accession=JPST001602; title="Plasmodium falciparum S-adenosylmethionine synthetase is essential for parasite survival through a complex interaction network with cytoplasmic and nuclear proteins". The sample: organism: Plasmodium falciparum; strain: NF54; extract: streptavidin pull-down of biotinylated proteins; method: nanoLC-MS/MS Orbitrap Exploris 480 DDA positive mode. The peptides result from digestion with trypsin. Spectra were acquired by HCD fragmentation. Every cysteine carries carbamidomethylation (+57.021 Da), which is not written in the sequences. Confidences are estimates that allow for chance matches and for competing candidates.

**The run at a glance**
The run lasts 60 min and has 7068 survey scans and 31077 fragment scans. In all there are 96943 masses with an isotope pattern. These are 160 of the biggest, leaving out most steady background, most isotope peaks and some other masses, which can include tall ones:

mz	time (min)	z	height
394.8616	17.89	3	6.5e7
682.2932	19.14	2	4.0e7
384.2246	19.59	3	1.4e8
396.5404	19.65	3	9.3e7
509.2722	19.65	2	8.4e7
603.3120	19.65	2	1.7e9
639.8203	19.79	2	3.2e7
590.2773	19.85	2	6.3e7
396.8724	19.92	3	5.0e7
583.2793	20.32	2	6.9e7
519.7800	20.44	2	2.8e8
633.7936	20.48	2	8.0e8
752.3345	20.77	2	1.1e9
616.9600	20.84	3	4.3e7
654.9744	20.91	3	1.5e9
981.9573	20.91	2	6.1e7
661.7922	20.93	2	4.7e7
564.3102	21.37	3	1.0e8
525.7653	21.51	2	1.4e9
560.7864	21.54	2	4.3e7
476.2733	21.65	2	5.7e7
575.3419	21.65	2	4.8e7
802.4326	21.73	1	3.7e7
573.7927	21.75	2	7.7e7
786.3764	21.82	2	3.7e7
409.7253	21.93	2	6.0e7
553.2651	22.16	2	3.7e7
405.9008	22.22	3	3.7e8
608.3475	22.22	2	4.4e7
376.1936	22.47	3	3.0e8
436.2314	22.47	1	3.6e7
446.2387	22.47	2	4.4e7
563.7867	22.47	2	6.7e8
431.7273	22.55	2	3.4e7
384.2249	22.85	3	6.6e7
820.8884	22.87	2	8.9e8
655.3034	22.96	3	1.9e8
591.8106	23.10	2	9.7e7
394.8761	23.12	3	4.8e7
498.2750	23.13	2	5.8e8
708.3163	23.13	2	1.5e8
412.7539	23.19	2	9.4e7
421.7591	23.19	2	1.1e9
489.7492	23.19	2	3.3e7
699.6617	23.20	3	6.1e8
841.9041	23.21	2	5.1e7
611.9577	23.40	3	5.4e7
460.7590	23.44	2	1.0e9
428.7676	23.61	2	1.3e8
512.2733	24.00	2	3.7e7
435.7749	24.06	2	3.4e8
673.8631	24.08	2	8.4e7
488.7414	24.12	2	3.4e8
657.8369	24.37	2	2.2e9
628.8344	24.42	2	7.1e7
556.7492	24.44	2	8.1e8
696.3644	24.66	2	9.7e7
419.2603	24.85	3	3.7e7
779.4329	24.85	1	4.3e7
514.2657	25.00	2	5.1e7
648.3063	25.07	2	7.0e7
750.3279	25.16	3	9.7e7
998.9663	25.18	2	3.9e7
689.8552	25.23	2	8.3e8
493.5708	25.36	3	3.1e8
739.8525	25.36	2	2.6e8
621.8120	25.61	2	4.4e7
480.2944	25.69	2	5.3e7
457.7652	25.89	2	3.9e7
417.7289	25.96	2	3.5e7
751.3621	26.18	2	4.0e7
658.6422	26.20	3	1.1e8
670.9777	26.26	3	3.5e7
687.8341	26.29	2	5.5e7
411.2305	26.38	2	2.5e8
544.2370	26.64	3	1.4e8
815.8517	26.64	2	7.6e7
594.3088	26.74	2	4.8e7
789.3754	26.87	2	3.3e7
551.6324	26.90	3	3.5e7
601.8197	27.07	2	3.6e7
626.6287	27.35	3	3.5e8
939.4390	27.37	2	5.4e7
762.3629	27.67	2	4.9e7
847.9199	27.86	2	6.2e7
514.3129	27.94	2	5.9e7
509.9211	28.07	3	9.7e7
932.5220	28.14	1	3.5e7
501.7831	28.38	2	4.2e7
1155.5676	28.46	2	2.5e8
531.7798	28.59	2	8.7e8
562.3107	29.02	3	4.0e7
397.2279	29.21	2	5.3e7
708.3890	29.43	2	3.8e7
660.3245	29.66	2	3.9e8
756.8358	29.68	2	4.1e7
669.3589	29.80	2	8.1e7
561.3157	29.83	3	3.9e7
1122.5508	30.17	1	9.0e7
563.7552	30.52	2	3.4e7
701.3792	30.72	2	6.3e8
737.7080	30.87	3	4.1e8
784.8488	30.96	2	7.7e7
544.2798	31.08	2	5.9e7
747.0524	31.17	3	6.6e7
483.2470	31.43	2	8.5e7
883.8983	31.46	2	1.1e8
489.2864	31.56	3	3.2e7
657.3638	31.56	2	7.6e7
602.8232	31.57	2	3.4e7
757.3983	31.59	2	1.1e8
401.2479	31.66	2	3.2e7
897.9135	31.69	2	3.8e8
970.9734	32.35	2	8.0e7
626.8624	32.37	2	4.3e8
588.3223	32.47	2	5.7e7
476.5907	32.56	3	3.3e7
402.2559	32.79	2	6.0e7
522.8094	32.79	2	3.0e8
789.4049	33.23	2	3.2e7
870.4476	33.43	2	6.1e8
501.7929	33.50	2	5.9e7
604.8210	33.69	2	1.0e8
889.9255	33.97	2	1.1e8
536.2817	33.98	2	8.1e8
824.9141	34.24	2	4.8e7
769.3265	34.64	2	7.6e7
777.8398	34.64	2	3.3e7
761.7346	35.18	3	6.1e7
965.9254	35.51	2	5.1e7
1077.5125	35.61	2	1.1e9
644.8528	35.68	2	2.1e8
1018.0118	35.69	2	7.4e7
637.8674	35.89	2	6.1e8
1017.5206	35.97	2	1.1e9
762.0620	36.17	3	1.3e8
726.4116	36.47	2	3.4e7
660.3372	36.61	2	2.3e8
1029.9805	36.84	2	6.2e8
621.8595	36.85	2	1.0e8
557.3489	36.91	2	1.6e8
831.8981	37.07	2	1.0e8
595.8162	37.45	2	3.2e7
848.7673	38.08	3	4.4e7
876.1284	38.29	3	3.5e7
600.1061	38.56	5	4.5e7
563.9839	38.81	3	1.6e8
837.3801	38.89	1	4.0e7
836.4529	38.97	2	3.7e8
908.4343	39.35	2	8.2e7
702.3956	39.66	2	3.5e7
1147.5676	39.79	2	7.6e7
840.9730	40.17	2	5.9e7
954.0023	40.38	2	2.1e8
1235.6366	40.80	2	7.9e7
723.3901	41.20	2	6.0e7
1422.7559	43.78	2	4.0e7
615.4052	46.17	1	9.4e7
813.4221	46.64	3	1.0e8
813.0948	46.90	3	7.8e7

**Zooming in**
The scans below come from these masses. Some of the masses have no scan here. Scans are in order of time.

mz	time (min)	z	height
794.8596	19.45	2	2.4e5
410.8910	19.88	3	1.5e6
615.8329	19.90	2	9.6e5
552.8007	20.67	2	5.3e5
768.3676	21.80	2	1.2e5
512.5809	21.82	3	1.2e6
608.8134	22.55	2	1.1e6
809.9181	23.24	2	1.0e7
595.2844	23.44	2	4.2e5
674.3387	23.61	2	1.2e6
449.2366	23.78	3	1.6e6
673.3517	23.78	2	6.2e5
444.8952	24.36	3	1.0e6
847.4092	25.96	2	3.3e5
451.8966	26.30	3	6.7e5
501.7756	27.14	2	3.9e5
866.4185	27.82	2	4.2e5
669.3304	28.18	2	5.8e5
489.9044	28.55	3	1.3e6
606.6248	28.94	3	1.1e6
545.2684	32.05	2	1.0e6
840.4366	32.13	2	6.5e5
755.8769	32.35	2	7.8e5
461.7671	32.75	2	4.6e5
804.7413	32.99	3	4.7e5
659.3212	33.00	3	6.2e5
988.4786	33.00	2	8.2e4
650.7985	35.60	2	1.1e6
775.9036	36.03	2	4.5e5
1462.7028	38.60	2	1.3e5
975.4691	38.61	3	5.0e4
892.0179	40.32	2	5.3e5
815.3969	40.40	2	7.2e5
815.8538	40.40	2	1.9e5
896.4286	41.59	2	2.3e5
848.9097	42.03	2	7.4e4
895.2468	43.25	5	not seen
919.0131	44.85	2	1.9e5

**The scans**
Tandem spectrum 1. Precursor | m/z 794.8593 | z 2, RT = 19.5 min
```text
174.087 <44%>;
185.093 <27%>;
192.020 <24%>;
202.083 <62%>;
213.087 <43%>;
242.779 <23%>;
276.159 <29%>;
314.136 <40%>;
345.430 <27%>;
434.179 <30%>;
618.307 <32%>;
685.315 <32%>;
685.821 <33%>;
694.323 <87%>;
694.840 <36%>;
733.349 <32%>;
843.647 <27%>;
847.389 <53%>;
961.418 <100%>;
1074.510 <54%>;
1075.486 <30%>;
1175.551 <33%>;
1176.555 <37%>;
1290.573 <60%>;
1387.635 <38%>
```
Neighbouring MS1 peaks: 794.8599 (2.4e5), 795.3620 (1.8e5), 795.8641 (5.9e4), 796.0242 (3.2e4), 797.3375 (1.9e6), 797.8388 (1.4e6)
Peptide matches: {"NSPDTLNNDLNDEK": 0.99}
What each peak is:
* 276.159 = y_2
* 618.307 = y_5
* 733.349 = y_6
* 847.389 = y_7
* 961.418 = y_8
* 1074.510 = y_9
* 1175.551 = y_10
* 1290.573 = y_11
* 1387.635 = y_12
* 694.323 = y_12++
* 202.083 = b_2
* 685.315 = y_12-H2O++
* 174.087 = a_2
* 185.093 = int. SP
* 213.087 = int. PD
* 314.136 = int. PDT
* 685.821 = y_12-H2O++ iso1
* 1176.555 = y_10 iso1

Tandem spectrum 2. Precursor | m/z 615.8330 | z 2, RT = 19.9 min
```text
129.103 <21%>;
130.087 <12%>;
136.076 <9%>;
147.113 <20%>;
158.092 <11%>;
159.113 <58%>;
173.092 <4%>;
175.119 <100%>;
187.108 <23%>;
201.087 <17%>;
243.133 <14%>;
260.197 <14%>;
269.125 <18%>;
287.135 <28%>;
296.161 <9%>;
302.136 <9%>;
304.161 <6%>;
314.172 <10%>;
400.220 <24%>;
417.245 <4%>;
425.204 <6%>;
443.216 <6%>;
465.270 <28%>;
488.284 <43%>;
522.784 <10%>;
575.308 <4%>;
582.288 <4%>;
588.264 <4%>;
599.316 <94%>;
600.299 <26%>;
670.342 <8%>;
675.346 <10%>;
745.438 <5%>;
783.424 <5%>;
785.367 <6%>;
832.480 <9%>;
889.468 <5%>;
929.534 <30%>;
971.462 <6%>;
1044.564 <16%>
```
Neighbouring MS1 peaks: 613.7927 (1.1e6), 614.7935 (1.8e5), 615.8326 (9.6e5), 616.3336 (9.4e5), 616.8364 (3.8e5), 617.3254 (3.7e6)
Peptide matches: {"SVDPSKVEEIK": 0.99}
What each peak is:
* 147.113 = y_1
* 260.197 = y_2
* 745.438 = y_6
* 832.480 = y_7
* 929.534 = y_8
* 465.270 = y_8++
* 1044.564 = y_9
* 522.784 = y_9++
* 187.108 = b_2
* 302.136 = b_3
* 971.462 = b_9
* 129.103 = y_1-H2O
* 130.087 = y_1-NH3
* 159.113 = a_2
* 670.342 = int. PSKVEE

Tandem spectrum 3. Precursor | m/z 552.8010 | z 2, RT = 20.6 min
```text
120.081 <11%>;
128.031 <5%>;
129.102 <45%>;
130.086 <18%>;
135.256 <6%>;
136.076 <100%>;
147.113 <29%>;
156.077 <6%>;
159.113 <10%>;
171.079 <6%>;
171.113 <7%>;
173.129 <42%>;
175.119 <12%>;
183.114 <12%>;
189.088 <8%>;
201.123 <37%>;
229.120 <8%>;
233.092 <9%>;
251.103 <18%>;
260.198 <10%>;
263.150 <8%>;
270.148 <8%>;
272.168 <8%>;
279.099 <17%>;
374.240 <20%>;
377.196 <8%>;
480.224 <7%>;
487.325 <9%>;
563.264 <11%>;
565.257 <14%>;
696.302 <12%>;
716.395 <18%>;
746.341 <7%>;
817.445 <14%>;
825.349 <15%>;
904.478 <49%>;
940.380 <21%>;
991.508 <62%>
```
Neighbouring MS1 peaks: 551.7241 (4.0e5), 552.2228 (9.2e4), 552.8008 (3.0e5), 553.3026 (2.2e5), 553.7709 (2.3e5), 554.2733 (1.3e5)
Peptide matches: {"ISSTNDINLK": 0.99}
What each peak is:
* 147.113 = y_1
* 260.198 = y_2
* 374.240 = y_3
* 487.325 = y_4
* 716.395 = y_6
* 817.445 = y_7
* 904.478 = y_8
* 991.508 = y_9
* 201.123 = b_2
* 129.102 = y_1-H2O
* 130.086 = y_1-NH3
* 183.114 = b_2-H2O
* 270.148 = b_3-H2O
* 173.129 = a_2
* 189.088 = int. ST
* 229.120 = int. DI

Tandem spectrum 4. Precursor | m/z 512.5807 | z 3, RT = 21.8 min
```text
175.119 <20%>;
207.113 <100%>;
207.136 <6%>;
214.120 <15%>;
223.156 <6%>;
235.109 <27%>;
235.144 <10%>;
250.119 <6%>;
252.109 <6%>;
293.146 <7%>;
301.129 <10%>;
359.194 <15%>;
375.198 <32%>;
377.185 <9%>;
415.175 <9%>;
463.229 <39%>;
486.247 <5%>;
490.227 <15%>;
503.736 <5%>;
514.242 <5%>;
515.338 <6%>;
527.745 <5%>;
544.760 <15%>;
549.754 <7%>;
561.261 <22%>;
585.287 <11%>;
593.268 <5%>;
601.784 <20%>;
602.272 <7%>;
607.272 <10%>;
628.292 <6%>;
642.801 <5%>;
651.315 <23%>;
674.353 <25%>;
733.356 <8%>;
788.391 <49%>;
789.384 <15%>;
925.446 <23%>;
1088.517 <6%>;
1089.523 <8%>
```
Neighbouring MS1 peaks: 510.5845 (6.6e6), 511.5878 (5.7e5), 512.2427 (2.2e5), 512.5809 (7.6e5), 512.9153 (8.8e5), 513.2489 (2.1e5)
Peptide matches: {"AYVNYHNLADAER": 0.99}
What each peak is:
* 175.119 = y_1
* 375.198 = y_3
* 490.227 = y_4
* 561.261 = y_5
* 674.353 = y_6
* 788.391 = y_7
* 925.446 = y_8
* 463.229 = y_8++
* 1088.517 = y_9
* 544.760 = y_9++
* 601.784 = y_10++
* 651.315 = y_11++
* 235.109 = b_2
* 642.801 = y_11-NH3++
* 593.268 = b_5-H2O
* 207.113 = a_2
* 214.120 = int. VN
* 252.109 = int. HN
* 301.129 = int. YH
* 377.185 = int. YVN
* 415.175 = int. NYH
* 514.242 = int. VNYH
* 1089.523 = y_9 iso1

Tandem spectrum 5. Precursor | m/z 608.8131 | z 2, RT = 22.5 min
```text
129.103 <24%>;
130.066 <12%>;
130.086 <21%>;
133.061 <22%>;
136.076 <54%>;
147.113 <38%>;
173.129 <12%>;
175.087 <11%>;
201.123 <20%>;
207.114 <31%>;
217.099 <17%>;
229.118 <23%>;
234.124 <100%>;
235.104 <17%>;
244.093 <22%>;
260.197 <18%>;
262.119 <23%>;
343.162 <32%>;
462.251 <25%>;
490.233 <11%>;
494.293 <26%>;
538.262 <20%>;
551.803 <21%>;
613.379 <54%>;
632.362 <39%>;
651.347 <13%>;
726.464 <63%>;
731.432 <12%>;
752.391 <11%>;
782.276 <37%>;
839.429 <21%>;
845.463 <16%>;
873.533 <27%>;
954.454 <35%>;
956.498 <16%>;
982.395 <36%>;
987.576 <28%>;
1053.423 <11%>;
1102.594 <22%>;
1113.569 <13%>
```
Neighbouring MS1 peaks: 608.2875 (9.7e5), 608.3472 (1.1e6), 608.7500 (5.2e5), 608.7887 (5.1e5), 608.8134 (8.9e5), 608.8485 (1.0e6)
Peptide matches: {"DQQNVGISDLK": 0.99}
What each peak is:
* 147.113 = y_1
* 260.197 = y_2
* 462.251 = y_4
* 632.362 = y_6
* 731.432 = y_7
* 845.463 = y_8
* 244.093 = b_2
* 129.103 = y_1-H2O
* 130.086 = y_1-NH3
* 956.498 = y_9-NH3
Likely interfering peptide: LDNFINRPVK (2+), giving b_2 229.118, b_3 343.162, b_4 490.233, y_5 613.379, y_6 726.464, y_7 873.533, y_8 987.576, y_9 1102.594

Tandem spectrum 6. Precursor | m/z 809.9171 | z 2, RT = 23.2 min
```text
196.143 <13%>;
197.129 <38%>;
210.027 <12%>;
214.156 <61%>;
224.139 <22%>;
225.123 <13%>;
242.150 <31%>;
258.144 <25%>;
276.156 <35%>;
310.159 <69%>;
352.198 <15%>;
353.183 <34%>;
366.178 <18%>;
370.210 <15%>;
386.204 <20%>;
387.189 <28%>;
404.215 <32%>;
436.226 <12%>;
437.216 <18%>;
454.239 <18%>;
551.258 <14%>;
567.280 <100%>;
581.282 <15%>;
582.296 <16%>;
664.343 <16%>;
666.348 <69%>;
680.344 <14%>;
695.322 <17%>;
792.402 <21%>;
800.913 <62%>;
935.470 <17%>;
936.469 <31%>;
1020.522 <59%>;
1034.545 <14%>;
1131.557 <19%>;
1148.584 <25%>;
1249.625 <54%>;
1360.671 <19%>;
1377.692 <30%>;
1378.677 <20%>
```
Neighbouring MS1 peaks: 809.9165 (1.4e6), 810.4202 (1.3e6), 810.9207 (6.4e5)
Peptide matches: {"QLQTQK[Biotin]VYQEK": 0.90}
What each peak is:
* 276.156 = y_2
* 404.215 = y_3
* 567.280 = y_4
* 666.348 = y_5
* 1020.522 = y_6
* 1148.584 = y_7
* 1249.625 = y_8
* 1377.692 = y_9
* 242.150 = b_2
* 370.210 = b_3
* 258.144 = y_2-H2O
* 386.204 = y_3-H2O
* 387.189 = y_3-NH3
* 1131.557 = y_7-NH3
* 1360.671 = y_9-NH3
* 680.344 = y_9-H2O++
* 224.139 = b_2-H2O
* 225.123 = b_2-NH3
* 352.198 = b_3-H2O
* 353.183 = b_3-NH3
* 582.296 = b_5-NH3
* 936.469 = b_6-NH3
* 1034.545 = b_7-H2O
* 214.156 = a_2
* 800.913 = prec-H2O++

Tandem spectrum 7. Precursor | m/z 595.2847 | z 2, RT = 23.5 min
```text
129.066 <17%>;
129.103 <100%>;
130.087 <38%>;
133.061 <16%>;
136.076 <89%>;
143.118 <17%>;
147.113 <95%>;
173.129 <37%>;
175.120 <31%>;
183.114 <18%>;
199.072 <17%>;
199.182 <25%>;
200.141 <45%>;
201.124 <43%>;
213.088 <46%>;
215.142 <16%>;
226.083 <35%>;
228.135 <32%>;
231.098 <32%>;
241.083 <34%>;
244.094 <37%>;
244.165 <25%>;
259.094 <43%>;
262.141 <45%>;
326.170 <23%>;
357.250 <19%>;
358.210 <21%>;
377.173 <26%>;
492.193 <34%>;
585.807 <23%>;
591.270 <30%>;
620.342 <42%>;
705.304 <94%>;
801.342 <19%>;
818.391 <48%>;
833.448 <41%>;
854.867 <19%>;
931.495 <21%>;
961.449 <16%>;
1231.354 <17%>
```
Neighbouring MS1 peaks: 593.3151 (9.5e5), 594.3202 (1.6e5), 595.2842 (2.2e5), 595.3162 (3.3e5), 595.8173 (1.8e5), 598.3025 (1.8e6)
Peptide matches: {"EELLNVDDDK": 0.99}
What each peak is:
* 147.113 = y_1
* 262.141 = y_2
* 377.173 = y_3
* 492.193 = y_4
* 591.270 = y_5
* 705.304 = y_6
* 818.391 = y_7
* 259.094 = b_2
* 129.103 = y_1-H2O
* 130.087 = y_1-NH3
* 241.083 = b_2-H2O
* 231.098 = a_2

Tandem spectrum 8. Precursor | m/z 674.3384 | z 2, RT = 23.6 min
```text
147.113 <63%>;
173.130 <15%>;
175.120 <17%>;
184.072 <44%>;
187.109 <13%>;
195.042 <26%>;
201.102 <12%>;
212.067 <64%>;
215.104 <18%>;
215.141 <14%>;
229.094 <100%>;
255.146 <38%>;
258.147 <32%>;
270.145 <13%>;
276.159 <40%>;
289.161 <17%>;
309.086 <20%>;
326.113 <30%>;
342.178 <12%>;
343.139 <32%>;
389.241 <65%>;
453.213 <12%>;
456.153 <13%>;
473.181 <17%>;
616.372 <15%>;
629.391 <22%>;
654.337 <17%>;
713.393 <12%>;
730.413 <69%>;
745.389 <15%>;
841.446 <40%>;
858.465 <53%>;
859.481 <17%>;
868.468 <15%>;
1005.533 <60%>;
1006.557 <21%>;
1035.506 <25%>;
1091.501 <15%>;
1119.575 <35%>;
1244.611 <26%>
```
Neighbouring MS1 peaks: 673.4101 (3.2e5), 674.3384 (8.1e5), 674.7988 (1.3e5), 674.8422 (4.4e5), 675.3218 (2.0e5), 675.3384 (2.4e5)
Peptide matches: {"NNNFQNNILEK": 0.99}
What each peak is:
* 147.113 = y_1
* 276.159 = y_2
* 389.241 = y_3
* 616.372 = y_5
* 730.413 = y_6
* 858.465 = y_7
* 1005.533 = y_8
* 1119.575 = y_9
* 229.094 = b_2
* 343.139 = b_3
* 258.147 = y_2-H2O
* 713.393 = y_6-NH3
* 841.446 = y_7-NH3
* 212.067 = b_2-NH3
* 326.113 = b_3-NH3
* 473.181 = b_4-NH3
* 201.102 = a_2
* 342.178 = int. NNI

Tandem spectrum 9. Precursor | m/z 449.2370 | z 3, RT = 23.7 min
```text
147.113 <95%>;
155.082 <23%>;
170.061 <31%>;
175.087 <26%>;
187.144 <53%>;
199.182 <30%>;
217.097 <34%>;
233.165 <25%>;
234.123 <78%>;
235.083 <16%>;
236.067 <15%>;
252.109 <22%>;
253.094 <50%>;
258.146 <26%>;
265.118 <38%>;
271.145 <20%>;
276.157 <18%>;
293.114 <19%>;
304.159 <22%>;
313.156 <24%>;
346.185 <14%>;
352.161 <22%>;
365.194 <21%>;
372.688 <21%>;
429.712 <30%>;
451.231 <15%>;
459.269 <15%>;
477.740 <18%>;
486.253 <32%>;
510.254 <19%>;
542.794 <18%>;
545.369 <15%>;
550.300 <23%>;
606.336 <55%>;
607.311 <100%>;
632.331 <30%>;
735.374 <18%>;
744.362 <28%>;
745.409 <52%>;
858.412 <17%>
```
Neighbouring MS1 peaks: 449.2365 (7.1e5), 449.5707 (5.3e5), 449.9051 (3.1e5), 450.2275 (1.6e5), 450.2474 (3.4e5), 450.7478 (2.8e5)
Peptide matches: {"NFILNHPAYEK": 0.99}
What each peak is:
* 147.113 = y_1
* 276.157 = y_2
* 510.254 = y_4
* 607.311 = y_5
* 304.159 = y_5++
* 744.362 = y_6
* 372.688 = y_6++
* 858.412 = y_7
* 429.712 = y_7++
* 486.253 = y_8++
* 542.794 = y_9++
* 258.146 = y_2-H2O
* 477.740 = y_8-NH3++
* 234.123 = a_2
* 252.109 = int. NH
* 265.118 = int. YE-CO
* 293.114 = int. YE
* 365.194 = int. LNH

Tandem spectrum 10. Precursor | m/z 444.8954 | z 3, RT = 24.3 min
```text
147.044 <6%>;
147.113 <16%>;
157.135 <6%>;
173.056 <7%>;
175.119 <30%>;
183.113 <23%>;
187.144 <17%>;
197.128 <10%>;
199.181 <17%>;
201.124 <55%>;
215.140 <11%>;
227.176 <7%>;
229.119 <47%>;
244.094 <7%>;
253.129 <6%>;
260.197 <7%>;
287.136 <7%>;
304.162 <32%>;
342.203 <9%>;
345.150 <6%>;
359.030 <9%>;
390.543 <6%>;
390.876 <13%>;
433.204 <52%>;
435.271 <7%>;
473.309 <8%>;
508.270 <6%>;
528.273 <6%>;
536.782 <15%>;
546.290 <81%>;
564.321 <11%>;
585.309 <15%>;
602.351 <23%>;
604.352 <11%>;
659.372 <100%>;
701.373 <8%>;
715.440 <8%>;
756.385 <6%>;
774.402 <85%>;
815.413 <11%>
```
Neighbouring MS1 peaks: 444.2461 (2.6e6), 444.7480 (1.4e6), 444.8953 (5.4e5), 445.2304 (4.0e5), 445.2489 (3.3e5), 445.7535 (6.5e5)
Peptide matches: {"YPGSINHEFLR": 0.90}
What each peak is:
* 175.119 = y_1
* 435.271 = y_3
* 564.321 = y_4
* 701.373 = y_5
* 815.413 = y_6
* 508.270 = y_8++
* 536.782 = y_9++
* 585.309 = y_10++
* 390.543 = y_10+++
* 528.273 = y_9-NH3++

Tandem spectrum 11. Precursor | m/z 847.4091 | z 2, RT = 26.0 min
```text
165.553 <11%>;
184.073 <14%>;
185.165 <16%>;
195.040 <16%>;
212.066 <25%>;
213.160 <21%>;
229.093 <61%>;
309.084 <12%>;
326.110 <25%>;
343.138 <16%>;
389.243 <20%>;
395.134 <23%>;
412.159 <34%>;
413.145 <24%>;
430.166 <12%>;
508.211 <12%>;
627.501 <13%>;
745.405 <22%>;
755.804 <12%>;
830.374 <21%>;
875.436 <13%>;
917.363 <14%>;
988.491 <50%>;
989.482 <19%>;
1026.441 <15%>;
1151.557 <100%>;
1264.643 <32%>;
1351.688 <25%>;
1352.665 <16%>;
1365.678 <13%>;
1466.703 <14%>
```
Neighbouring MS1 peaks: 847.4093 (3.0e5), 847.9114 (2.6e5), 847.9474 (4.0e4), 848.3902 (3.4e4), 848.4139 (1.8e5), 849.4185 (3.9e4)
Peptide matches: {"NNNSIYNEENLIEK": 0.99}
What each peak is:
* 389.243 = y_3
* 745.405 = y_6
* 988.491 = y_8
* 1151.557 = y_9
* 1264.643 = y_10
* 1351.688 = y_11
* 229.093 = b_2
* 343.138 = b_3
* 430.166 = b_4
* 212.066 = b_2-NH3
* 326.110 = b_3-NH3
* 412.159 = b_4-H2O
* 413.145 = b_4-NH3

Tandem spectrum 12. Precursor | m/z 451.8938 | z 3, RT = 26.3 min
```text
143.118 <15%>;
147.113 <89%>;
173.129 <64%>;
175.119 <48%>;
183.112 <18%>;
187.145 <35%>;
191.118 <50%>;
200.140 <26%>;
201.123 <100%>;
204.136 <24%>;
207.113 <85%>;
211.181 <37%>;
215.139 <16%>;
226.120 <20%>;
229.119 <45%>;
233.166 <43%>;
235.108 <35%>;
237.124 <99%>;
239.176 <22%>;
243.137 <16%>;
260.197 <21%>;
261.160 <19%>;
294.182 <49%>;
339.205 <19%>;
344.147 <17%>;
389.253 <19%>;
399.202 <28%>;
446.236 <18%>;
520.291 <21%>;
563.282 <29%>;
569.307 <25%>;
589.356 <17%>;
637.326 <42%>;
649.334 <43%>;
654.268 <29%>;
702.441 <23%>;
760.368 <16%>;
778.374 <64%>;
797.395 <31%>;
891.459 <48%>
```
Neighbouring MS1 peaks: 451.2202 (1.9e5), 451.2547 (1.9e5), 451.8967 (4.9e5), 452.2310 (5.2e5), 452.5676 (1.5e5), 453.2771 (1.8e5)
Peptide matches: {"VESFLEEMNKK": 0.90}
What each peak is:
* 147.113 = y_1
* 389.253 = y_3
* 520.291 = y_4
* 649.334 = y_5
* 778.374 = y_6
* 891.459 = y_7
* 446.236 = y_7++
* 563.282 = y_9++
* 229.119 = b_2
* 760.368 = y_6-H2O
* 201.123 = a_2

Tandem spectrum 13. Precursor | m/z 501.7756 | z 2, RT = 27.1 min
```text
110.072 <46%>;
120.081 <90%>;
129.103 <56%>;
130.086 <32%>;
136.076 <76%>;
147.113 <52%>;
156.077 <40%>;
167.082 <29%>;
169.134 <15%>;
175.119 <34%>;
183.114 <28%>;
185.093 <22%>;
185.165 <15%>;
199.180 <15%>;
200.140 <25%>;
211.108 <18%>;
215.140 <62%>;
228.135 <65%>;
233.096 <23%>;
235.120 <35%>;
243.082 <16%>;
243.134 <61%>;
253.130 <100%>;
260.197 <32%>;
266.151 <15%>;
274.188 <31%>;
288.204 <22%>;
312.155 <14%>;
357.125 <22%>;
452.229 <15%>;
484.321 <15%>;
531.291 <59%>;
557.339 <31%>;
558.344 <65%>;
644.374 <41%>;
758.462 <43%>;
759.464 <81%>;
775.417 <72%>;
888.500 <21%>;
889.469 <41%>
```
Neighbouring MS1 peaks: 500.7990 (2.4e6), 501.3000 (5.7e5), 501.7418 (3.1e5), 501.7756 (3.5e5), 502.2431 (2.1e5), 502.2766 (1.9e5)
Peptide matches: {"LNMINEIR": 0.99}
What each peak is:
* 175.119 = y_1
* 288.204 = y_2
* 531.291 = y_4
* 266.151 = y_4++
* 644.374 = y_5
* 775.417 = y_6
* 228.135 = b_2
* 211.108 = b_2-NH3
* 200.140 = a_2

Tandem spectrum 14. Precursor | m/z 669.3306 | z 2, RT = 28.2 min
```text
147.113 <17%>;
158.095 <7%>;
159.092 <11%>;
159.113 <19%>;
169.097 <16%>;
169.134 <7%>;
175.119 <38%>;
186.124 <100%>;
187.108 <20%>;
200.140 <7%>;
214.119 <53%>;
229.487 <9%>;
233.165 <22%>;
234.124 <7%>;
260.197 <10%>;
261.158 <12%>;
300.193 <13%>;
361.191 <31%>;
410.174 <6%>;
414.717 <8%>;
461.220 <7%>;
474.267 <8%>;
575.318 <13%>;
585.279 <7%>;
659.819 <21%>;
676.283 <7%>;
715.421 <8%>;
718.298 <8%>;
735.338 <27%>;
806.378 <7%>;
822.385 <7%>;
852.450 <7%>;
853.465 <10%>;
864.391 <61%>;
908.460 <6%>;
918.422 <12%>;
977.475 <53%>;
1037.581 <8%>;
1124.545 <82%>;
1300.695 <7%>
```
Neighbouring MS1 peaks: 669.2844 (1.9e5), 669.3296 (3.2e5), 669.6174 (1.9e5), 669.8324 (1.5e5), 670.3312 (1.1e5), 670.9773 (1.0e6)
Peptide matches: {"NVFIECTAIDR": 0.99}
What each peak is:
* 175.119 = y_1
* 575.318 = y_5
* 735.338 = y_6
* 977.475 = y_8
* 1124.545 = y_9
* 214.119 = b_2
* 361.191 = b_3
* 474.267 = b_4
* 864.391 = b_7
* 158.095 = y_1-NH3
* 186.124 = a_2

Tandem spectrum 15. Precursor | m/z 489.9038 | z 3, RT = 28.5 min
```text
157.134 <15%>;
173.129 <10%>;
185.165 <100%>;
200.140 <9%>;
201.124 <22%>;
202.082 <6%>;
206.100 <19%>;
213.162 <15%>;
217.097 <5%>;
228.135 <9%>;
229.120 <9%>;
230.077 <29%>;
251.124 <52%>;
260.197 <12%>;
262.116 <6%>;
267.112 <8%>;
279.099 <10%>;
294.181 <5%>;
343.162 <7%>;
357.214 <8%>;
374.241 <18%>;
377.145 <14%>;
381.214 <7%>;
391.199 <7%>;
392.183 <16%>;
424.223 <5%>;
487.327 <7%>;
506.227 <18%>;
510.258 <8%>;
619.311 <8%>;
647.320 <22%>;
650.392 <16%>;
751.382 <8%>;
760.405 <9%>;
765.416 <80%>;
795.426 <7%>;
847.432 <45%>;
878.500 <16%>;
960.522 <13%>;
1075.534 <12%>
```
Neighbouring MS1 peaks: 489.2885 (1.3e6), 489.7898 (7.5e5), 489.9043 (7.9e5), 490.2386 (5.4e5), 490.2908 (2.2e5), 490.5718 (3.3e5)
Peptide matches: {"MFNDISIHESFK": 0.99}
What each peak is:
* 294.181 = y_2
* 381.214 = y_3
* 510.258 = y_4
* 647.320 = y_5
* 760.405 = y_6
* 847.432 = y_7
* 424.223 = y_7++
* 960.522 = y_8
* 1075.534 = y_9
* 251.124 = a_2
* 343.162 = int. NDI
* 377.145 = int. FND

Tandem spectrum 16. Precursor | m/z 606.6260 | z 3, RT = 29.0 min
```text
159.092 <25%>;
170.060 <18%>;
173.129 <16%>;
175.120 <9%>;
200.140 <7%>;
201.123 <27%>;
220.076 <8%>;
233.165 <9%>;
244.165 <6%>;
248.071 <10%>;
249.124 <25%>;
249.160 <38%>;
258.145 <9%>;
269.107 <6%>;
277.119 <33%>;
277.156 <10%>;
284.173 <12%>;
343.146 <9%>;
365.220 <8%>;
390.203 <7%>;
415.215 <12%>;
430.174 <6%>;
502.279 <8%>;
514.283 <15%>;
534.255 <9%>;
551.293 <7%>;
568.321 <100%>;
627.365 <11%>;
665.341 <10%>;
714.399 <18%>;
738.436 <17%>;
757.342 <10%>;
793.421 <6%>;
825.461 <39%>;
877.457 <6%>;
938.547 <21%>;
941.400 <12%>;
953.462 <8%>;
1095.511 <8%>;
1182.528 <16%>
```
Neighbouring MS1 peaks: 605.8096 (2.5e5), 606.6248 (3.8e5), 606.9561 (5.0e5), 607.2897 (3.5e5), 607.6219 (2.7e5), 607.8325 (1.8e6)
Peptide matches: {"WPSPEETNYSIVMHK": 0.90}
What each peak is:
* 284.173 = y_2
* 415.215 = y_3
* 514.283 = y_4
* 627.365 = y_5
* 714.399 = y_6
* 877.457 = y_7
* 941.400 = b_8
* 159.092 = W immonium
Likely interfering peptide: YLCSLSDSEVYHFAK (3+), giving b_2 277.156, y_3 365.220, y_4 502.279, y_5 665.341, y_9 1095.511

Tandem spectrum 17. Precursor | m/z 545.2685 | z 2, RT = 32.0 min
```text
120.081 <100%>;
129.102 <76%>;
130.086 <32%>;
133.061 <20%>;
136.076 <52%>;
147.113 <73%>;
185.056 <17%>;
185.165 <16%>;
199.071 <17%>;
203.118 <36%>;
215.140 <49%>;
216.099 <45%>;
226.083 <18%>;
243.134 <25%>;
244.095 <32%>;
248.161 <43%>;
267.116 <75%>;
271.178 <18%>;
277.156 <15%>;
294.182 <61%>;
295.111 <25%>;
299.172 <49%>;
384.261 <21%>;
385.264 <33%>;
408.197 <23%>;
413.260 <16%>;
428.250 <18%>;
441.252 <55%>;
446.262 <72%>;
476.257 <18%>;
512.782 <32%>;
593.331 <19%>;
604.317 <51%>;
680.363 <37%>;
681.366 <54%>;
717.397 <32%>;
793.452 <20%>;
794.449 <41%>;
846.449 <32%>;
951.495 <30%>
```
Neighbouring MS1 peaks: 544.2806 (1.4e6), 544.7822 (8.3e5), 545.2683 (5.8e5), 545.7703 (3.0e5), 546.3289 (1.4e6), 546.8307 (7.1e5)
Peptide matches: {"NEELYFFK": 0.99}
What each peak is:
* 147.113 = y_1
* 294.182 = y_2
* 441.252 = y_3
* 604.317 = y_4
* 717.397 = y_5
* 846.449 = y_6
* 244.095 = b_2
* 129.102 = y_1-H2O
* 130.086 = y_1-NH3
* 277.156 = y_2-NH3
* 226.083 = b_2-H2O
* 216.099 = a_2
* 120.081 = F immonium
* 136.076 = Y immonium
Likely interfering peptide: M[Oxidation]FLSFPTTK (2+), giving y_2 248.161, b_2 295.111, b_3 408.197, y_4 446.262, y_5 593.331, y_6 680.363, y_7 793.452

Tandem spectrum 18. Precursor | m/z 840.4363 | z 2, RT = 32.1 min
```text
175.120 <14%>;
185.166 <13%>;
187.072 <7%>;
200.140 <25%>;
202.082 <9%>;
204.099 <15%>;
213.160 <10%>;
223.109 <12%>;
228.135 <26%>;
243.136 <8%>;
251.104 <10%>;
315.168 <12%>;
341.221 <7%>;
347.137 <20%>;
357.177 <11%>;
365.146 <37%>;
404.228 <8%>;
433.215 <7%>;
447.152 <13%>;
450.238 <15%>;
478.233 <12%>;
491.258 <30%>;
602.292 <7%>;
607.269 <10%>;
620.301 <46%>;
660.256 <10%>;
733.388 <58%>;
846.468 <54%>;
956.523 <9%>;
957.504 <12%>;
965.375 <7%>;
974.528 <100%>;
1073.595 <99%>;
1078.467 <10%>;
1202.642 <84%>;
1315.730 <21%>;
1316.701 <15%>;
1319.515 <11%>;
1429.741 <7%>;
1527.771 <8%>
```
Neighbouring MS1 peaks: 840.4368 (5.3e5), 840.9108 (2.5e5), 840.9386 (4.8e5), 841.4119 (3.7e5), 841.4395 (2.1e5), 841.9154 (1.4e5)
Peptide matches: {"YSNLEVQLIESTQR": 0.99}
What each peak is:
* 175.120 = y_1
* 404.228 = y_3
* 491.258 = y_4
* 620.301 = y_5
* 733.388 = y_6
* 846.468 = y_7
* 974.528 = y_8
* 1073.595 = y_9
* 1202.642 = y_10
* 1315.730 = y_11
* 1429.741 = y_12
* 251.104 = b_2
* 365.146 = b_3
* 478.233 = b_4
* 607.269 = b_5
* 602.292 = y_5-H2O
* 956.523 = y_8-H2O
* 957.504 = y_8-NH3
* 347.137 = b_3-H2O
* 223.109 = a_2
* 450.238 = a_4
* 200.140 = int. NL-CO
* 202.082 = int. SN
* 228.135 = int. NL
* 243.136 = int. LE
* 315.168 = int. SNL
* 341.221 = int. VQL
* 357.177 = int. NLE

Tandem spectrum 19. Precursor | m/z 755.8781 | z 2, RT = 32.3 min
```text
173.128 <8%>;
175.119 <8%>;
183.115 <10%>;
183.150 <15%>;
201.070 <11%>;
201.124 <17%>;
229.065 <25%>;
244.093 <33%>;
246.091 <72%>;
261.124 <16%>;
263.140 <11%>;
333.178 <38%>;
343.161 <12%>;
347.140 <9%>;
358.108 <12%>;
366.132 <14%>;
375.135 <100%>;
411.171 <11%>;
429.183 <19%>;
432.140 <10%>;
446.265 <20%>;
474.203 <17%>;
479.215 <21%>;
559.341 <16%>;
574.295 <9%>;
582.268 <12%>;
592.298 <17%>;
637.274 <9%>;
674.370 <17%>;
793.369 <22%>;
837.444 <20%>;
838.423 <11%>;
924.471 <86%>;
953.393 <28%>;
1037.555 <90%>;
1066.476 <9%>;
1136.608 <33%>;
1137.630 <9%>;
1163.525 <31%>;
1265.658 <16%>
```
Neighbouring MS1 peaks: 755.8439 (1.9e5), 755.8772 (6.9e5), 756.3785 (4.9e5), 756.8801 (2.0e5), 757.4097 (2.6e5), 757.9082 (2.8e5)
Peptide matches: {"MNEVISYDLIGEK": 0.99}
What each peak is:
* 333.178 = y_3
* 446.265 = y_4
* 559.341 = y_5
* 674.370 = y_6
* 837.444 = y_7
* 924.471 = y_8
* 1037.555 = y_9
* 1136.608 = y_10
* 1265.658 = y_11
* 246.091 = b_2
* 375.135 = b_3
* 474.203 = b_4
* 229.065 = b_2-NH3
* 358.108 = b_3-NH3
* 347.140 = a_3
* 173.128 = int. IS-CO
* 183.115 = int. IS-H2O
* 201.124 = int. IS
* 244.093 = int. NE
* 343.161 = int. NEV
* 366.132 = int. SYD
* 479.215 = int. ISYD

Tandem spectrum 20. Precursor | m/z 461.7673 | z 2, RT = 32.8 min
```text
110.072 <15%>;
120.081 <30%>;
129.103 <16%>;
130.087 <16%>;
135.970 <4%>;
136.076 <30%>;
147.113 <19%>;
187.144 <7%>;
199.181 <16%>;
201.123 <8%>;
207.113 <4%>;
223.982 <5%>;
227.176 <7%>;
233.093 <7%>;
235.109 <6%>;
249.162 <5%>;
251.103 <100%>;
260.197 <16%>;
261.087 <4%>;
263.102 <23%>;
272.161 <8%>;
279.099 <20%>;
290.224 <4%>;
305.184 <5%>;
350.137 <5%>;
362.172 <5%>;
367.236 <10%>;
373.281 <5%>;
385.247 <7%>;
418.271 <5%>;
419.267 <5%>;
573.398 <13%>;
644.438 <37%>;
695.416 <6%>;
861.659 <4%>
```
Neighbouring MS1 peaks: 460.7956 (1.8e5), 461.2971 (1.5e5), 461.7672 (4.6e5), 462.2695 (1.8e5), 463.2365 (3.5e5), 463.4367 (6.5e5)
Peptide matches: {"DYALSLLK": 0.99}
What each peak is:
* 147.113 = y_1
* 260.197 = y_2
* 373.281 = y_3
* 573.398 = y_5
* 644.438 = y_6
* 279.099 = b_2
* 350.137 = b_3
* 129.103 = y_1-H2O
* 130.087 = y_1-NH3
* 261.087 = b_2-H2O
* 251.103 = a_2
* 199.181 = int. LL-CO
* 201.123 = int. LS
* 207.113 = int. YA-CO
* 227.176 = int. LL
* 235.109 = int. YA
* 272.161 = int. ALS
* 385.247 = int. ALSL
* 136.076 = Y immonium

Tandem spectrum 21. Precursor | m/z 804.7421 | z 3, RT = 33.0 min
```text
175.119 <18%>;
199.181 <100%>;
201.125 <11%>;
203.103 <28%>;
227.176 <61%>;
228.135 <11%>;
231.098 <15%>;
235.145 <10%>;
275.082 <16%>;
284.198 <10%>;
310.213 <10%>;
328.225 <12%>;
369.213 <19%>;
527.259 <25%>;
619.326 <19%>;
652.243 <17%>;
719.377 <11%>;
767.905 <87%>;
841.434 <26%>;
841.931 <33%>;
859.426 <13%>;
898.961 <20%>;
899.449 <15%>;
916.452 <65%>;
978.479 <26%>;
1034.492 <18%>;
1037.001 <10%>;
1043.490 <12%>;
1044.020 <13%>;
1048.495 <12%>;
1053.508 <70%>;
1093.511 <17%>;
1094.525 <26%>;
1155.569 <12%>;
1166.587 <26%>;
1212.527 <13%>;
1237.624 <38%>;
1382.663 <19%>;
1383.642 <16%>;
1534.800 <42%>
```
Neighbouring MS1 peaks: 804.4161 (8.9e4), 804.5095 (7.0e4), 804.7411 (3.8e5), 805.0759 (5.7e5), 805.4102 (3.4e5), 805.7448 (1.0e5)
Peptide matches: {"LLTECNFPSIAIHGGLEQQER": 0.99}
What each peak is:
* 175.119 = y_1
* 859.426 = y_7
* 916.452 = y_8
* 1053.508 = y_9
* 527.259 = y_9++
* 1166.587 = y_10
* 1237.624 = y_11
* 619.326 = y_11++
* 719.377 = y_13++
* 1534.800 = y_14
* 767.905 = y_14++
* 841.434 = y_15++
* 978.479 = y_17++
* 1093.511 = y_19++
* 227.176 = b_2
* 328.225 = b_3
* 1034.492 = y_18-NH3++
* 310.213 = b_3-H2O
* 199.181 = a_2
* 201.125 = int. SI
* 203.103 = int. TE-CO
* 228.135 = int. GGL
* 231.098 = int. TE
* 275.082 = int. CN
* 369.213 = int. PSIA
* 841.931 = y_15++ iso1

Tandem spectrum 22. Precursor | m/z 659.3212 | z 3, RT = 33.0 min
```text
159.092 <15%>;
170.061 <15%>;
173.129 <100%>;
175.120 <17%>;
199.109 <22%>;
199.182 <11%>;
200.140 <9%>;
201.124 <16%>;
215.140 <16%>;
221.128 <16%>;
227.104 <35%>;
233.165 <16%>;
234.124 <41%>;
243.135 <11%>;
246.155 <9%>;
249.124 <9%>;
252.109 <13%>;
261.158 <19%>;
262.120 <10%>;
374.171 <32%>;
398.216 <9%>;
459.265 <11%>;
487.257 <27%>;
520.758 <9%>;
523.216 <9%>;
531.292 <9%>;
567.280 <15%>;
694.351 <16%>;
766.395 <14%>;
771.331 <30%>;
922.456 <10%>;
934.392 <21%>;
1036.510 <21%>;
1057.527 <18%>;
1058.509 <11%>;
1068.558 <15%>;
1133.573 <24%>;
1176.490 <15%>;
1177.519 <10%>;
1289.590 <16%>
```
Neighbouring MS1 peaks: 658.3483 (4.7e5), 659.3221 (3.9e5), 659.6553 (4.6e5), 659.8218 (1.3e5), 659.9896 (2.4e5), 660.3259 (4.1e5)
Peptide matches: {"SLPEFILNQYDEEHNK": 0.90}
What each peak is:
* 261.158 = y_2
* 398.216 = y_3
* 771.331 = y_6
* 934.392 = y_7
* 1176.490 = y_9
* 1289.590 = y_10
* 201.124 = b_2
* 523.216 = y_8-NH3++
* 173.129 = a_2
* 374.171 = int. PEF
* 487.257 = int. LPEF

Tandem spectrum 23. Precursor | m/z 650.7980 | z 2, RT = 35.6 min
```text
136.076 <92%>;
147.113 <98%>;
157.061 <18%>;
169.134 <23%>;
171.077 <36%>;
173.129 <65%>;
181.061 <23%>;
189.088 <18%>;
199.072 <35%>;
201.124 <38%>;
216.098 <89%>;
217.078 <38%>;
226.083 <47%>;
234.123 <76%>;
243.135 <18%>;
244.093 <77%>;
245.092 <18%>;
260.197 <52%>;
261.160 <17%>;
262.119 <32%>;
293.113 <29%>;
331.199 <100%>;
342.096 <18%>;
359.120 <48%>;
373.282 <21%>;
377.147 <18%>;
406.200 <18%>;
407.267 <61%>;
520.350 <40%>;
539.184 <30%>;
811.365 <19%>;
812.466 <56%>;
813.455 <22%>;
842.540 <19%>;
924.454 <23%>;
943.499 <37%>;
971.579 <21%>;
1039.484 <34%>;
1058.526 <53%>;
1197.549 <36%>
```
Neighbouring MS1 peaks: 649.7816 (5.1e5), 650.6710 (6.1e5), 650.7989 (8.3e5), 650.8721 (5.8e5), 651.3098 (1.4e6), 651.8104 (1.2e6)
Peptide matches: {"NFDLDSFMPSK": 0.99}
What each peak is:
* 147.113 = y_1
* 331.199 = y_3
* 811.365 = y_7
* 924.454 = y_8
* 1039.484 = y_9
* 262.119 = b_2
* 377.147 = b_3
* 245.092 = b_2-NH3
* 234.123 = a_2

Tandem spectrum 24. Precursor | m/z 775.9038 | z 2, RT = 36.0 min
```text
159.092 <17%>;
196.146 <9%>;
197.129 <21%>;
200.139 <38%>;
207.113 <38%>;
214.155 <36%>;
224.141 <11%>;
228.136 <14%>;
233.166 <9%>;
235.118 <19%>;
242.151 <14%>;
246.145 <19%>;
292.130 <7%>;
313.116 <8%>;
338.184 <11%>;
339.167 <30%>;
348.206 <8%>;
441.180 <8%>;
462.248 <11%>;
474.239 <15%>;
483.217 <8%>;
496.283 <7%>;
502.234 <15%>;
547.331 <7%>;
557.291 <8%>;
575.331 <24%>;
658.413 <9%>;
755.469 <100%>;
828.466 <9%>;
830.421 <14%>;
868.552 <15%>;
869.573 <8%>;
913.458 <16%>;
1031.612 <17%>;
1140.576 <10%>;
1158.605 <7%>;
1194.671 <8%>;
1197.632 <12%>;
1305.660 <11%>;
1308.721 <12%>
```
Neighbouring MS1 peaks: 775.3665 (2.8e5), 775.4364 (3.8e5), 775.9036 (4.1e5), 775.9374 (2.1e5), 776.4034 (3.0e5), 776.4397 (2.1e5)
Peptide matches: {"NIPHIPGVNDTFLN": 0.90}
What each peak is:
* 246.145 = y_2
* 228.136 = b_2
* 462.248 = b_4
* 575.331 = b_5
* 828.466 = b_8
* 1158.605 = b_11
* 1305.660 = b_12
* 1140.576 = b_11-H2O
* 200.139 = a_2
* 348.206 = int. IPH
* 483.217 = int. PGVND

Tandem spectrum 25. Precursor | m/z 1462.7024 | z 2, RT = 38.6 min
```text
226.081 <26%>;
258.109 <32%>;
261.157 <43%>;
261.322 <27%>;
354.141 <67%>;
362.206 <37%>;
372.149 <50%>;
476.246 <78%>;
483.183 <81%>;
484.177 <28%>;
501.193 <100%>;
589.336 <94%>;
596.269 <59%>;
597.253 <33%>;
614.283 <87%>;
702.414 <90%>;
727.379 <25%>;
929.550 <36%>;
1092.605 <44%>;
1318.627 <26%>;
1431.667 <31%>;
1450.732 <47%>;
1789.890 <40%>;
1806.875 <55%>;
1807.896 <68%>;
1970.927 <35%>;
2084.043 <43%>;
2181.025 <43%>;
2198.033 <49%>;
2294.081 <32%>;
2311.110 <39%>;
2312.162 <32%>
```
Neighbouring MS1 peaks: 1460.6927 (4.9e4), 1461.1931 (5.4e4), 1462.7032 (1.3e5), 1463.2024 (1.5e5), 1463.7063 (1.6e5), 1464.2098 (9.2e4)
Peptide matches: {"ENQEIINNYNELENDYNLLLNTNK": 0.99}
What each peak is:
* 261.157 = y_2
* 362.206 = y_3
* 476.246 = y_4
* 589.336 = y_5
* 702.414 = y_6
* 929.550 = y_8
* 1092.605 = y_9
* 1450.732 = y_12
* 1806.875 = y_15
* 2198.033 = y_18
* 2311.110 = y_19
* 372.149 = b_3
* 501.193 = b_4
* 614.283 = b_5
* 1789.890 = y_15-NH3
* 2181.025 = y_18-NH3
* 2294.081 = y_19-NH3
* 226.081 = b_2-H2O
* 354.141 = b_3-H2O
* 483.183 = b_4-H2O
* 484.177 = b_4-NH3
* 596.269 = b_5-H2O
* 597.253 = b_5-NH3
* 258.109 = int. QE

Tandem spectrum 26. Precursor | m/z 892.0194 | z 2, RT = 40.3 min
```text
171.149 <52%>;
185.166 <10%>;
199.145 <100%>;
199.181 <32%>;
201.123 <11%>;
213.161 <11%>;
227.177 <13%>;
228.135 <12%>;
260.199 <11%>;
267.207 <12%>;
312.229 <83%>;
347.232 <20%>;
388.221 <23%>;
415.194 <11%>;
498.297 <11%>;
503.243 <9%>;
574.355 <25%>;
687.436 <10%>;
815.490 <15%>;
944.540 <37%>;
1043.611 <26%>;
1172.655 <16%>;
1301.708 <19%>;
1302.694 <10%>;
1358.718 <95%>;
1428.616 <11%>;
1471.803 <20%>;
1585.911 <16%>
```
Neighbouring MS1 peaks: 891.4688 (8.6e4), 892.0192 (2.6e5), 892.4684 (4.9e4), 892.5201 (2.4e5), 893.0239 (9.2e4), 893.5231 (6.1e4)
Peptide matches: {"VVLIGEEVEQLNLSLK": 0.99}
What each peak is:
* 260.199 = y_2
* 347.232 = y_3
* 574.355 = y_5
* 687.436 = y_6
* 815.490 = y_7
* 944.540 = y_8
* 1043.611 = y_9
* 1172.655 = y_10
* 1301.708 = y_11
* 1358.718 = y_12
* 1471.803 = y_13
* 199.145 = b_2
* 312.229 = b_3
* 171.149 = a_2
* 185.166 = int. VL-CO
* 199.181 = int. LI-CO
* 201.123 = int. LS
* 213.161 = int. VL
* 227.177 = int. LI
* 228.135 = int. LN

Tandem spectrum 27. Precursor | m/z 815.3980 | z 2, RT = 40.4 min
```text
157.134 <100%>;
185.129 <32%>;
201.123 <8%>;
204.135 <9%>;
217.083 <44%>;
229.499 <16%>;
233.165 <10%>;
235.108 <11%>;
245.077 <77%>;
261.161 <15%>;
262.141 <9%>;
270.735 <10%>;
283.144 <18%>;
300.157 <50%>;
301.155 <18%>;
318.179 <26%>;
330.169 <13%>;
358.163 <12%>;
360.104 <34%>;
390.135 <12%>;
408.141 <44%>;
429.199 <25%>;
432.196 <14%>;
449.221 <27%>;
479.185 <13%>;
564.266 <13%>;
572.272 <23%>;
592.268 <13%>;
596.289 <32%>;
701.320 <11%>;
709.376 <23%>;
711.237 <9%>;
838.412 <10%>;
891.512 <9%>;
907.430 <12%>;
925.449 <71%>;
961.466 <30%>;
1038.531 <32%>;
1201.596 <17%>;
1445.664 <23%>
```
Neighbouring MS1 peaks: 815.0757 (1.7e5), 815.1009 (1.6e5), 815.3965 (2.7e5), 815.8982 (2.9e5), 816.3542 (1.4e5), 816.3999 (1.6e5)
Peptide matches: {"AIDEYISEIFMNGK": 0.99}
What each peak is:
* 204.135 = y_2
* 318.179 = y_3
* 449.221 = y_4
* 596.289 = y_5
* 709.376 = y_6
* 838.412 = y_7
* 925.449 = y_8
* 1038.531 = y_9
* 1201.596 = y_10
* 1445.664 = y_12
* 185.129 = b_2
* 300.157 = b_3
* 429.199 = b_4
* 592.268 = b_5
* 301.155 = y_3-NH3
* 432.196 = y_4-NH3
* 907.430 = y_8-H2O
* 157.134 = a_2
* 564.266 = a_5
* 201.123 = int. IS
* 217.083 = int. SE
* 233.165 = int. IF-CO
* 261.161 = int. IF
* 330.169 = int. ISE
* 358.163 = int. IDE
* 408.141 = int. DEY
Likely interfering peptide: DEDFYFLEFYDK (2+), giving b_2 245.077, y_2 262.141, b_3 360.104, y_4 572.272, y_5 701.320, y_7 961.466

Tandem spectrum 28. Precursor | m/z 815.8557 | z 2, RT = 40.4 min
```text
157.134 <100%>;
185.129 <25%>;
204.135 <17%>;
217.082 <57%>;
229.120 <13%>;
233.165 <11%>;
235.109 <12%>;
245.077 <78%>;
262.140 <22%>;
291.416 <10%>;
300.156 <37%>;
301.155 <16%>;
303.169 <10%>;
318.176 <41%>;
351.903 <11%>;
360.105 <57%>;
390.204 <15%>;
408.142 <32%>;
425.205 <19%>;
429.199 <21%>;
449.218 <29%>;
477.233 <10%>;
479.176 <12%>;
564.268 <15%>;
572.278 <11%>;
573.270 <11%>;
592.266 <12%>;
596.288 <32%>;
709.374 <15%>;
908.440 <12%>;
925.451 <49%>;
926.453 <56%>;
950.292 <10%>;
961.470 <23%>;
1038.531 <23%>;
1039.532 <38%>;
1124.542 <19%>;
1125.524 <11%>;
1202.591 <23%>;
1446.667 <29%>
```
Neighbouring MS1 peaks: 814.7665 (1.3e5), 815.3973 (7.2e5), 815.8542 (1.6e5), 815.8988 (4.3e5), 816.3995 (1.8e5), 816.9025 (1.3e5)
Peptide matches: {"DEDFYFLEFYDK": 0.99}
What each peak is:
* 262.140 = y_2
* 425.205 = y_3
* 572.278 = y_4
* 961.470 = y_7
* 1124.542 = y_8
* 245.077 = b_2
* 360.105 = b_3
* 217.082 = a_2
* 390.204 = int. FLE
Likely interfering peptide: AIDEYISEIFMNGK (2+), giving b_2 185.129, y_2 204.135, b_3 300.156, y_3 318.176, b_4 429.199, y_4 449.218, b_5 592.266, y_5 596.288, y_6 709.374, y_8 925.451, y_9 1038.531

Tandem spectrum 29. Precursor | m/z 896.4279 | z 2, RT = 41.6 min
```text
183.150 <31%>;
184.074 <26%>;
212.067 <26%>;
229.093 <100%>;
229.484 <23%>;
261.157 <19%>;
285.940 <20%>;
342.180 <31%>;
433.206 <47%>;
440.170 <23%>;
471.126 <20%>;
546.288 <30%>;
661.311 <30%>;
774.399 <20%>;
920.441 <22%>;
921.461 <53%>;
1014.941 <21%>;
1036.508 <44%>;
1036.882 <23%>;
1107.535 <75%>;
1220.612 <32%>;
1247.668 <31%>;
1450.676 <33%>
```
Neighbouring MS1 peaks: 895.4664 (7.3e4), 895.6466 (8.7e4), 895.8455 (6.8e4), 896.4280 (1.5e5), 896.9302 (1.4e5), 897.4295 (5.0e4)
Peptide matches: {"NNLDDIADFLDIGDNK": 0.99}
What each peak is:
* 261.157 = y_2
* 433.206 = y_4
* 546.288 = y_5
* 661.311 = y_6
* 774.399 = y_7
* 921.461 = y_8
* 1036.508 = y_9
* 1107.535 = y_10
* 1220.612 = y_11
* 1450.676 = y_13
* 229.093 = b_2
* 342.180 = b_3
* 212.067 = b_2-NH3
* 440.170 = b_4-NH3

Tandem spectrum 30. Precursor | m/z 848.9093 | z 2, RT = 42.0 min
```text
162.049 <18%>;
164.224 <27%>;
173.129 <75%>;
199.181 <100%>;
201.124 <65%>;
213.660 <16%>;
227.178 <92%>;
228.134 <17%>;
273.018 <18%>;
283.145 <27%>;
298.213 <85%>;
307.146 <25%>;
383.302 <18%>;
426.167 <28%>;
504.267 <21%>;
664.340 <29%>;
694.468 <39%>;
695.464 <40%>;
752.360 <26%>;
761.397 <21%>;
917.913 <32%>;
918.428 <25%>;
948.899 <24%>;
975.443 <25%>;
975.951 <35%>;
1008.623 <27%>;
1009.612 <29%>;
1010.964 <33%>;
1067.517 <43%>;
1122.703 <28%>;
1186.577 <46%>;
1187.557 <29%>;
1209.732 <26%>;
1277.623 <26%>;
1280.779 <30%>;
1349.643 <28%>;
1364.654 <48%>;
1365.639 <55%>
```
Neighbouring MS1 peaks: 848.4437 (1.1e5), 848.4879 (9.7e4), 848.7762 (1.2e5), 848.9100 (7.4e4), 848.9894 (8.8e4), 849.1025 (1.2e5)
Peptide matches: {"SLFYDFYNNLLCK": 0.90}
What each peak is:
* 307.146 = y_2
* 761.397 = y_6
* 1186.577 = y_9
* 1349.643 = y_10
* 201.124 = b_2
* 918.428 = b_7-H2O
* 173.129 = a_2

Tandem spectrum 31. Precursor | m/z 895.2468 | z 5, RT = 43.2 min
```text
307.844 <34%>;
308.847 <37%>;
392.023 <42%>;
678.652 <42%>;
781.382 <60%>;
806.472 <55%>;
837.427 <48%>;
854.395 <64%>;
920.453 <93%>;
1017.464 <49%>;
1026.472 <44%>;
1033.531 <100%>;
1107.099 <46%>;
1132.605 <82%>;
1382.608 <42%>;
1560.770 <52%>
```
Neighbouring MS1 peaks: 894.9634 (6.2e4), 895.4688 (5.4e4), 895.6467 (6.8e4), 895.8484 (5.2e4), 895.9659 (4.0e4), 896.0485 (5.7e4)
Peptide matches: no confident match

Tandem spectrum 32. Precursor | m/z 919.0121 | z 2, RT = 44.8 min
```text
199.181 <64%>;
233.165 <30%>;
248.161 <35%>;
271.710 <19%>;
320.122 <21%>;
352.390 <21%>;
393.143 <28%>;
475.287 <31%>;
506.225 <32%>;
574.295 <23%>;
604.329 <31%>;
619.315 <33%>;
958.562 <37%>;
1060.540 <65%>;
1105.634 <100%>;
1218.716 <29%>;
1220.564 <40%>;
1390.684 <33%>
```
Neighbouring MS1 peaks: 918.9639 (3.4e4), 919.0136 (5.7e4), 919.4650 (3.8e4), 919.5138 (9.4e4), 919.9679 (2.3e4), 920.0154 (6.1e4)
Peptide matches: {"IIDNYLFIQIENITK": 0.90}
What each peak is:
* 248.161 = y_2
* 475.287 = y_4
* 604.329 = y_5
* 958.562 = y_8
* 1105.634 = y_9
* 1218.716 = y_10
* 619.315 = b_5
* 199.181 = a_2
* 393.143 = int. DNY
* 506.225 = int. IDNY

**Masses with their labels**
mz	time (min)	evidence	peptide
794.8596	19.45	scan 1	NSPDTLNNDLNDEK
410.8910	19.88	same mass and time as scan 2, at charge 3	SVDPSKVEEIK
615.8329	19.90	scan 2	SVDPSKVEEIK
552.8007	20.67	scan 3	ISSTNDINLK
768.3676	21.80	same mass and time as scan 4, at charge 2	AYVNYHNLADAER
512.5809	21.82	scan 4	AYVNYHNLADAER
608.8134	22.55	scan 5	DQQNVGISDLK
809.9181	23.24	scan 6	QLQTQK[Biotin]VYQEK
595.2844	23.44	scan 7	EELLNVDDDK
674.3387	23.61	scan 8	NNNFQNNILEK
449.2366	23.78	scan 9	NFILNHPAYEK
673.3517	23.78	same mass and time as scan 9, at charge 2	NFILNHPAYEK
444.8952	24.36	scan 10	YPGSINHEFLR
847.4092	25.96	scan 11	NNNSIYNEENLIEK
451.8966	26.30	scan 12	VESFLEEMNKK
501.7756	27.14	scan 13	LNMINEIR
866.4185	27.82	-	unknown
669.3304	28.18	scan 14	NVFIECTAIDR
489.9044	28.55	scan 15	MFNDISIHESFK
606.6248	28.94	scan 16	WPSPEETNYSIVMHK
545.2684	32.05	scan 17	NEELYFFK
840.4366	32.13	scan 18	YSNLEVQLIESTQR
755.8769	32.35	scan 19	MNEVISYDLIGEK
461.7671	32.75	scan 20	DYALSLLK
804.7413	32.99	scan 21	LLTECNFPSIAIHGGLEQQER
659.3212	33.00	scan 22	SLPEFILNQYDEEHNK
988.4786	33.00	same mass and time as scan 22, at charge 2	SLPEFILNQYDEEHNK
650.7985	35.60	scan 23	NFDLDSFMPSK
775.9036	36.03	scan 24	NIPHIPGVNDTFLN
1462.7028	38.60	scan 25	ENQEIINNYNELENDYNLLLNTNK
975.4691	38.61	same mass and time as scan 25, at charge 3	ENQEIINNYNELENDYNLLLNTNK
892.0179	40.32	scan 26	VVLIGEEVEQLNLSLK
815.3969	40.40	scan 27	AIDEYISEIFMNGK
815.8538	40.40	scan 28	DEDFYFLEFYDK
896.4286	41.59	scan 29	NNLDDIADFLDIGDNK
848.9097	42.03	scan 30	SLFYDFYNNLLCK
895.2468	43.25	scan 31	unknown
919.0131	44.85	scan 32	IIDNYLFIQIENITK